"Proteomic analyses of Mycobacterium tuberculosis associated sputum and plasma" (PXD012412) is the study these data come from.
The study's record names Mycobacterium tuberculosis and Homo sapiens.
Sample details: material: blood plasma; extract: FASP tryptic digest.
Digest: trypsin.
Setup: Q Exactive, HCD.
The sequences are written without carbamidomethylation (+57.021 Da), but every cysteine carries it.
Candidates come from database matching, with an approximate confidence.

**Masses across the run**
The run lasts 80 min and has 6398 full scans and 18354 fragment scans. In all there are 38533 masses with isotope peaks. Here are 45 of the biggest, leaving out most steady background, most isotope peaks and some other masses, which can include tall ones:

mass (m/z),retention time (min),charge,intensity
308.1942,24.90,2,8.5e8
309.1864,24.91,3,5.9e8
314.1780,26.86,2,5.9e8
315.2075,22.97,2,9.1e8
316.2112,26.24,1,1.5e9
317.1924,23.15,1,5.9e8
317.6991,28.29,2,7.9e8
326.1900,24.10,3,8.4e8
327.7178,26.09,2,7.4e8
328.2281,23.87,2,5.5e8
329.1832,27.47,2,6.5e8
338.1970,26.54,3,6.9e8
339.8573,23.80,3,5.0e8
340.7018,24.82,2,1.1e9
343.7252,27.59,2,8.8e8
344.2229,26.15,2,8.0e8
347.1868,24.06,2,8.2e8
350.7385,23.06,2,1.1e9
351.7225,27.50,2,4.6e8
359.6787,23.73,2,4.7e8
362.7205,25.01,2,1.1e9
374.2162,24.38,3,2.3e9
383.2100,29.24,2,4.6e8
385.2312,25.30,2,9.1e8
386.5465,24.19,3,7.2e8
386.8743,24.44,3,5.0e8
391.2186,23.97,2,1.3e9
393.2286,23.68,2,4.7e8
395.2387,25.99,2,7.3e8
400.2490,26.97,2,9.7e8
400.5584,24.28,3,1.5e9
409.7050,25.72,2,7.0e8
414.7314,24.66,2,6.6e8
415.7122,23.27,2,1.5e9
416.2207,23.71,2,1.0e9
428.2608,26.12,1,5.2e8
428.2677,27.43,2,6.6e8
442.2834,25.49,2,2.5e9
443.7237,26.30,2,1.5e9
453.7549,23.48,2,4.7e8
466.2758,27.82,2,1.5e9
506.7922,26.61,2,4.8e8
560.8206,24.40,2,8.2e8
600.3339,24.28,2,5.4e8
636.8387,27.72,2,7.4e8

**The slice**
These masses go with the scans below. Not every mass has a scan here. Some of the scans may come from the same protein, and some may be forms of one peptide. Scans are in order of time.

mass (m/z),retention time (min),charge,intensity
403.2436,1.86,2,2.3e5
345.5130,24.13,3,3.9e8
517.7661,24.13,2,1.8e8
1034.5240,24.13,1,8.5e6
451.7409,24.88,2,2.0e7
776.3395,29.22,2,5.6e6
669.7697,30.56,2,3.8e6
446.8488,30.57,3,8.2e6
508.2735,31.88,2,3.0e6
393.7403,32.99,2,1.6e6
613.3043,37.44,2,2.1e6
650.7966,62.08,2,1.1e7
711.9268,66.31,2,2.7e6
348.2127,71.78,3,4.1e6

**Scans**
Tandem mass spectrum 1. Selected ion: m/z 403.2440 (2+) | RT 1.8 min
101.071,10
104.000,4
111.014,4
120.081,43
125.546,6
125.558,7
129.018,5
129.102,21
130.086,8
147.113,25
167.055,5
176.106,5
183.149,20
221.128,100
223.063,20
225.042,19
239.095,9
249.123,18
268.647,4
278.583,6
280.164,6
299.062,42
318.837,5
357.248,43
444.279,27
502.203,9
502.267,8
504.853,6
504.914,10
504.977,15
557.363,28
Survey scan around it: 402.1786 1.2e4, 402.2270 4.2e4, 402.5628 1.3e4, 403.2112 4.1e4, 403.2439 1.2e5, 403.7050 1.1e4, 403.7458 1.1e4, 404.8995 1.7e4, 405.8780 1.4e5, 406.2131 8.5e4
Assignments: 147.113: y1, 357.248: y3, 444.279: y4, 557.363: y5, 249.123: b2, 129.102: y1-H2O, 130.086: y1-NH3, 221.128: a2, 120.081: F immonium
Match: TFISPIK
Conf.: 98%
Competing matches: none
From: Complement C3 (C3, P01024)

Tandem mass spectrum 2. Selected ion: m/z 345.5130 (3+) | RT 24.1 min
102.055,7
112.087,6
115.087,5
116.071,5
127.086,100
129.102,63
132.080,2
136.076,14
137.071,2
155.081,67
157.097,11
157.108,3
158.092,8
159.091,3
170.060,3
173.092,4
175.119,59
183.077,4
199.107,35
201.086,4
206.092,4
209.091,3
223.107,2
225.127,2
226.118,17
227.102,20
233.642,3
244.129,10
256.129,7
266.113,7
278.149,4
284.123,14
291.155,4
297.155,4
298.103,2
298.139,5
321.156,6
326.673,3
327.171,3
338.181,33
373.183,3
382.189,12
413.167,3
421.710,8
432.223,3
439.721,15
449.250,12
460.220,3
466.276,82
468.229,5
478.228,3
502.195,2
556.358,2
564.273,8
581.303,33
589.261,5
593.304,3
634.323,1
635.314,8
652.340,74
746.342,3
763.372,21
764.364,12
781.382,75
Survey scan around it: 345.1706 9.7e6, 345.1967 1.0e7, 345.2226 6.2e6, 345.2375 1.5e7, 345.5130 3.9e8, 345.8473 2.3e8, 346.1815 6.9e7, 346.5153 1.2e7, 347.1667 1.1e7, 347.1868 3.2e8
Assignments: 175.119: y1, 338.181: y2, 466.276: y3, 233.642: y3++, 581.303: y4, 291.155: y4++, 652.340: y5, 326.673: y5++, 781.382: y6, 439.721: y7++, 468.229: y8++, 157.097: b2, 157.108: y1-H2O, 158.092: y1-NH3, 321.156: y2-NH3, 449.250: y3-NH3, 225.127: y3-NH3++, 564.273: y4-NH3, 635.314: y5-NH3, 763.372: y6-H2O, 382.189: y6-H2O++, 421.710: b8-H2O++, 129.102: a2, 127.086: int. GP-CO, 155.081: int. GP, 173.092: int. EA-CO, 183.077: int. EA-H2O, 199.107: int. PE-CO, 201.086: int. EA, 209.091: int. PE-H2O, 227.102: int. PE, 244.129: int. DK, 266.113: int. GPE-H2O, 284.123: int. GPE, 298.139: int. PEA, 413.167: int. PEAD, 478.228: int. ADKY, 102.055: E immonium, 112.087: R-NH3 immonium, 136.076: Y immonium
Match: VGPEADKYR
Conf.: 99%
Competing matches: none
From: Fibrinogen gamma chain (FGG, P02679)

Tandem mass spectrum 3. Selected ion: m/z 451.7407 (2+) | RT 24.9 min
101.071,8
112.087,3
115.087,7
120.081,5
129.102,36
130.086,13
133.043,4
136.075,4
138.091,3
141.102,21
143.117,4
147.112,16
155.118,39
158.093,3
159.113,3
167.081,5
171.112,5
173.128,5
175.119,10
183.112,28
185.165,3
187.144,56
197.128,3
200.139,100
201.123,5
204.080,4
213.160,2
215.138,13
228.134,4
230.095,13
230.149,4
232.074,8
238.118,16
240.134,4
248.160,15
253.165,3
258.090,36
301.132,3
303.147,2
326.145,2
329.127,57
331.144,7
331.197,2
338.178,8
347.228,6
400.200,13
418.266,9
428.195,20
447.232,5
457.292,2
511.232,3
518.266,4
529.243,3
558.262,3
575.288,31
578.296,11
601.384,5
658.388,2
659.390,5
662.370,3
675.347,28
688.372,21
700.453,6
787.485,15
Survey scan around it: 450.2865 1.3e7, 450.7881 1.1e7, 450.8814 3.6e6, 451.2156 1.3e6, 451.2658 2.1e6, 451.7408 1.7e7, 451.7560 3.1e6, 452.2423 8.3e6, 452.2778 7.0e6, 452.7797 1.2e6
Assignments: 147.112: y1, 248.160: y2, 347.228: y3, 418.266: y4, 578.296: y5, 675.347: y6, 338.178: y6++, 228.134: b2, 129.102: y1-H2O, 130.086: y1-NH3, 230.149: y2-H2O, 201.123: y4-NH3++, 200.139: a2, 329.127: int. PCA, 331.144: int. CAV, 428.195: int. PCAV, 529.243: int. PCAVT, 133.043: C(cam) immonium
Match: NIPCAVTK
Conf.: 99%
Competing matches: none
From: Complement component C6 (C6, P13671)

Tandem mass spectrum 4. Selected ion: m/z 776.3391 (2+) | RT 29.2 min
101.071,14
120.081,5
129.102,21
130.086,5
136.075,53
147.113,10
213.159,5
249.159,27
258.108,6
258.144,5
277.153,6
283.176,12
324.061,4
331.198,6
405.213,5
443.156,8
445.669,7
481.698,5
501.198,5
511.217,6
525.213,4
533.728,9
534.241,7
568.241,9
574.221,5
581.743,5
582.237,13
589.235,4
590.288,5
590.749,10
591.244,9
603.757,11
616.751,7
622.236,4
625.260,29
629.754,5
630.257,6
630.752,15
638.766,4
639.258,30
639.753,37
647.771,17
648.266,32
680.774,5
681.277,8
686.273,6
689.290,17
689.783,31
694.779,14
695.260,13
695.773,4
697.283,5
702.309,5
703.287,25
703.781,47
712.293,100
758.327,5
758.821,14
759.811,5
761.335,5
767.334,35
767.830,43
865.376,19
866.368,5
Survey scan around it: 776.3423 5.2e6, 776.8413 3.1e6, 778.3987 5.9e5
Assignments: 147.113: y1, 590.288: y5, 277.153: b2, 405.213: b3, 129.102: y1-H2O, 130.086: y1-NH3, 258.144: y2-NH3, 629.754: y10-NH3++, 249.159: a2, 767.334: prec-H2O++, 767.830: prec-NH3++, 101.071: Q immonium, 136.075: Y immonium, 630.257: y10-NH3++ M+1
Match: YLQEIYNSNNQK, carrying a calcium ion in place of two protons (+37.947 Da) at an undetermined site
Conf.: 40%
Competing matches: none
From: Fibrinogen gamma chain (FGG, P02679), if the peptide is right

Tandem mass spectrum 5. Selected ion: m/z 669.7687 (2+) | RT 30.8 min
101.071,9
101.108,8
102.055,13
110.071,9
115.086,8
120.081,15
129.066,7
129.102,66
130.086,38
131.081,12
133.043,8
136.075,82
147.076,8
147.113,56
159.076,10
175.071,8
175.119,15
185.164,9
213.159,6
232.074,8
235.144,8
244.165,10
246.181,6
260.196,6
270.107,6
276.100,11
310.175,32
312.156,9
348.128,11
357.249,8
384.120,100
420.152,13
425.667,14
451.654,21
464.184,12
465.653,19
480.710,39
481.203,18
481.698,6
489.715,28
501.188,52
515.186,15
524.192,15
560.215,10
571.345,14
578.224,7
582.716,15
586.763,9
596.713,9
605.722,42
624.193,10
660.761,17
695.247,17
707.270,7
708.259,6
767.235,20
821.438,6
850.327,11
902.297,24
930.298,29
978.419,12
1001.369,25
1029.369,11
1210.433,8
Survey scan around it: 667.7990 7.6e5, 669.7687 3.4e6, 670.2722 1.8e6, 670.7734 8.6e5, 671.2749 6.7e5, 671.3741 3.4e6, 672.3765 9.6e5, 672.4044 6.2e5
Assignments: 147.113: y1, 310.175: y2, 978.419: y8, 489.715: y8++, 232.074: b2, 515.186: b5, 767.235: b7, 930.298: b8, 1029.369: b9, 129.102: y1-H2O, 130.086: y1-NH3, 707.270: y5-H2O, 708.259: y5-NH3, 480.710: y8-H2O++, 481.203: y8-NH3++, 902.297: a8, 1001.369: a9, 660.761: prec-H2O++, 101.108: K immonium, 102.055: E immonium, 133.043: C(cam) immonium, 136.075: Y immonium
Match: ACEPGVDYVYK + a calcium ion in place of two protons (+37.947 Da) (site open)
Conf.: 90%
Competing matches: none
From: Complement C3 (C3, P01024)

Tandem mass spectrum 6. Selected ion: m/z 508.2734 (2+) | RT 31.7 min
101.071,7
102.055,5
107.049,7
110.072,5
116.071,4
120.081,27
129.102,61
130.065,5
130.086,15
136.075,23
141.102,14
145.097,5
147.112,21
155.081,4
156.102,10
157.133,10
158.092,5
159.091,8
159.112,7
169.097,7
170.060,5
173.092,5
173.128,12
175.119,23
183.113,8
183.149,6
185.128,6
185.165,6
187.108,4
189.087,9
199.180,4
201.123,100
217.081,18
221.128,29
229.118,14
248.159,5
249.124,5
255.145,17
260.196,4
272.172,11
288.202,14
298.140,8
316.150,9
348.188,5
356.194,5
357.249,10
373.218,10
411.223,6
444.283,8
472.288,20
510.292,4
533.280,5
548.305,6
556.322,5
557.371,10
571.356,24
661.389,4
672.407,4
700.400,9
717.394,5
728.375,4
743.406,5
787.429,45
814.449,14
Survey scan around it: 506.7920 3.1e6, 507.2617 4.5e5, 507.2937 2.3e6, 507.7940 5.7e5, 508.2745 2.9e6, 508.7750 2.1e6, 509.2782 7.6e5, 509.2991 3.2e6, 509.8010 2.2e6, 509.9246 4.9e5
Assignments: 175.119: y1, 272.172: y2, 373.218: y3, 472.288: y4, 571.356: y5, 700.400: y6, 787.429: y7, 229.118: b2, 316.150: b3, 158.092: y1-NH3, 255.145: y2-NH3, 356.194: y3-NH3, 298.140: b3-H2O, 201.123: a2, 102.055: E immonium
Match: DISEVVTPR
Conf.: 99%
Competing matches: none
From: Complement factor B (CFB, P00751)

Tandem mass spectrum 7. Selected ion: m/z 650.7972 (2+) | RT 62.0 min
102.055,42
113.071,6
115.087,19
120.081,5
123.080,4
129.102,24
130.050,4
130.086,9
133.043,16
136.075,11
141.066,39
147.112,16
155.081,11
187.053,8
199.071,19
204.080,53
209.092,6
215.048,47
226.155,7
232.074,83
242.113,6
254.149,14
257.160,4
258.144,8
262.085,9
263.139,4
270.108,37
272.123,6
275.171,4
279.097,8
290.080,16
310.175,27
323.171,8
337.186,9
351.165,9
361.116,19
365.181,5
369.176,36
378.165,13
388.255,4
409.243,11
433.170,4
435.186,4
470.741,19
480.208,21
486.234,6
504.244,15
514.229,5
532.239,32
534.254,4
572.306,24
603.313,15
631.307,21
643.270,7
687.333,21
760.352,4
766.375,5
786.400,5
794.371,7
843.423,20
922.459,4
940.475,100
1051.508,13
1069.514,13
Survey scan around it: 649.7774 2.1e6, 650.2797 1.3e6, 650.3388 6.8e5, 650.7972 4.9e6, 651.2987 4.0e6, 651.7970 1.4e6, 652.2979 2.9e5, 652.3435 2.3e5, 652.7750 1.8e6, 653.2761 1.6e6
Against scan 5, this peptide measures about 37.94 Da lighter. Recurring here: that scan's b2, y1 and y2. Shifted by that mass, divided by the ion's charge: that scan's y8 to 940.475, y8++ to 470.741.
Assignments: 147.112: y1, 310.175: y2, 409.243: y3, 572.306: y4, 687.333: y5, 786.400: y6, 843.423: y7, 940.475: y8, 470.741: y8++, 1069.514: y9, 232.074: b2, 361.116: b3, 129.102: y1-H2O, 130.086: y1-NH3, 922.459: y8-H2O, 1051.508: y9-H2O, 204.080: a2, 155.081: int. PG, 254.149: int. PGV, 262.085: int. CE-CO, 263.139: int. YV, 272.123: int. GVD, 279.097: int. DY, 290.080: int. CE, 369.176: int. PGVD, 378.165: int. VDY, 435.186: int. GVDY, 532.239: int. PGVDY, 631.307: int. PGVDYV, 102.055: E immonium, 133.043: C(cam) immonium, 136.075: Y immonium
Match: ACEPGVDYVYK
Conf.: 99%
Competing matches: none
From: Complement C3 (C3, P01024)

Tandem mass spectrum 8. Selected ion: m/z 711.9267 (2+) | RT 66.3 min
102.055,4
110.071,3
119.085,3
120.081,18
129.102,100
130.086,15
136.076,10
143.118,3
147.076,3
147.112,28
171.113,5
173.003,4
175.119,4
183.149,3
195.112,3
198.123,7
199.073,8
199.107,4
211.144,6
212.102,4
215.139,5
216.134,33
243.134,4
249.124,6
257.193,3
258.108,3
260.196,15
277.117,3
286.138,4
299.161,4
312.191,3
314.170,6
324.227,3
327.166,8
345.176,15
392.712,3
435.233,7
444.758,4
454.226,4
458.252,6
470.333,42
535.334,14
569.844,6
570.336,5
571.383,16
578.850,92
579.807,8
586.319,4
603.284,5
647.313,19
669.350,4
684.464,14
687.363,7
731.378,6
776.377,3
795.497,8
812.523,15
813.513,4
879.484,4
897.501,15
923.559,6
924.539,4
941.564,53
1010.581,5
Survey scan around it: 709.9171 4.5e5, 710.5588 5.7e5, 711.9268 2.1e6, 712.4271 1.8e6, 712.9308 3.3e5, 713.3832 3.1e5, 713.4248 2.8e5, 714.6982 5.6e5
Assignments: none made
Match: none found

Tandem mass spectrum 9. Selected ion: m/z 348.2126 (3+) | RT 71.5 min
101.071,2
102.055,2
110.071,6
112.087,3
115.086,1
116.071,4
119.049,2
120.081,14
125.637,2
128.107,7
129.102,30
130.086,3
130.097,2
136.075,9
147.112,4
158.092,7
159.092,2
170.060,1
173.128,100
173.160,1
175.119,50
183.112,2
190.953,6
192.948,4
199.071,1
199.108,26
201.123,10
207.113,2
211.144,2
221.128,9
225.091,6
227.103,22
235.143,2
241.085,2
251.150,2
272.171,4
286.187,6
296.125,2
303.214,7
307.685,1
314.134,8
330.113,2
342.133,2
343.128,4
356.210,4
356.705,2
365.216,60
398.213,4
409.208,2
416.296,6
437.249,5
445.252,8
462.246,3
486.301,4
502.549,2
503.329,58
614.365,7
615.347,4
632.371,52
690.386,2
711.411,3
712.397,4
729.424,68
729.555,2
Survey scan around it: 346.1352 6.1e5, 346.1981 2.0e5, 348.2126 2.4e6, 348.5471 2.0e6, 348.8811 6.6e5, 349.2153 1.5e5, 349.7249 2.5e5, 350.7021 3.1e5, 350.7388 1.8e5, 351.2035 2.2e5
Assignments: 175.119: y1, 303.214: y2, 416.296: y3, 503.329: y4, 632.371: y5, 729.424: y6, 365.216: y6++, 201.123: b2, 158.092: y1-NH3, 286.187: y2-NH3, 486.301: y4-NH3, 614.365: y5-H2O, 615.347: y5-NH3, 307.685: y5-H2O++, 711.411: y6-H2O, 712.397: y6-NH3, 356.210: y6-H2O++, 356.705: y6-NH3++, 183.112: b2-H2O, 173.128: a2, 199.108: int. PE-CO, 211.144: int. LP, 227.103: int. PE, 296.125: int. PES-H2O, 314.134: int. PES, 102.055: E immonium, 112.087: R-NH3 immonium
Match: ISLPESLKR
Conf.: 99%
Competing matches: none
From: Complement C3 (C3, P01024)

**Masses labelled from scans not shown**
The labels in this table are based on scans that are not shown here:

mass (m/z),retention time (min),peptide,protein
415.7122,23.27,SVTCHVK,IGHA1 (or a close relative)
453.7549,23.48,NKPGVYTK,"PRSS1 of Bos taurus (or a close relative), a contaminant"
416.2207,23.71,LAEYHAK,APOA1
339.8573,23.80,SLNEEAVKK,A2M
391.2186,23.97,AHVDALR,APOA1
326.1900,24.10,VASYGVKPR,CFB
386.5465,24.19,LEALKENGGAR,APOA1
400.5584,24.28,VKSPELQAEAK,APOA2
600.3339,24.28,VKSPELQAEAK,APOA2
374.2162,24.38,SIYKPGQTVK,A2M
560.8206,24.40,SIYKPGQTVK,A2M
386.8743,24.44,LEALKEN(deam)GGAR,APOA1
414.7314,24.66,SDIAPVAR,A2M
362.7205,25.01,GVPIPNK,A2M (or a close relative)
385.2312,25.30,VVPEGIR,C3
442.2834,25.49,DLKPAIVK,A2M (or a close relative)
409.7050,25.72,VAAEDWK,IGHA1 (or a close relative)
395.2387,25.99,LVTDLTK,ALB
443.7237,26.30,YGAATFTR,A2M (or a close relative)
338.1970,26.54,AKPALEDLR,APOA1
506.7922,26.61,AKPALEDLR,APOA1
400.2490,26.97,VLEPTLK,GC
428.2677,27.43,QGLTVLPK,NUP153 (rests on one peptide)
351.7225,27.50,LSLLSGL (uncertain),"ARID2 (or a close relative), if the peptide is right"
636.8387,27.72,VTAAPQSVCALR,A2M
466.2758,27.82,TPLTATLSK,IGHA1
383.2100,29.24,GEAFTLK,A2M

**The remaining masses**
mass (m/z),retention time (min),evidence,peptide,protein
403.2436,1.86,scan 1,TFISPIK,C3
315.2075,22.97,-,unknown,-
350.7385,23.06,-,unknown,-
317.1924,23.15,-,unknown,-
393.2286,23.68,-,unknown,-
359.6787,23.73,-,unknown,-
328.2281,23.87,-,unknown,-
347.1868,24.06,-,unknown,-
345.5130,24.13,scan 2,VGPEADKYR,FGG
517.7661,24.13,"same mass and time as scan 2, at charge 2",VGPEADKYR,FGG
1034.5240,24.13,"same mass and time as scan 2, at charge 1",VGPEADKYR,FGG
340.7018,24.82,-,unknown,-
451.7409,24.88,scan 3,NIPCAVTK,C6
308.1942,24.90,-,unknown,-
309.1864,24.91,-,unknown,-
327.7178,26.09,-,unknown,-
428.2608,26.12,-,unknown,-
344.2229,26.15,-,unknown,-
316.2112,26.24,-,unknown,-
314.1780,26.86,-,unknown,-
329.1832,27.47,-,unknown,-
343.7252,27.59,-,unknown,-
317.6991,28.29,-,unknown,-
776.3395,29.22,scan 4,YLQEIYNSNNQK + a calcium ion in place of two protons (+37.947 Da) (site open) (only a guess),"FGG, if the peptide is right"
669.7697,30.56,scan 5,ACEPGVDYVYK + a calcium ion in place of two protons (+37.947 Da) (site open),C3
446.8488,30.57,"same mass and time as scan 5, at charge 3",ACEPGVDYVYK with a calcium ion in place of two protons (+37.947 Da) (unlocalised),C3
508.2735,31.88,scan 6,DISEVVTPR,CFB
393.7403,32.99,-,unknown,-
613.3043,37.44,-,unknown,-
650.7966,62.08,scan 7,ACEPGVDYVYK,C3
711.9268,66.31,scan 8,unknown,-
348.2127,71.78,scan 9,ISLPESLKR,C3

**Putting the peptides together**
- Scans 1, 5, 7 and 9: 3 peptides of Complement C3 (C3, P01024). These scans cover residues 282-290, 1536-1546 and 1583-1589 of its 1663 residues.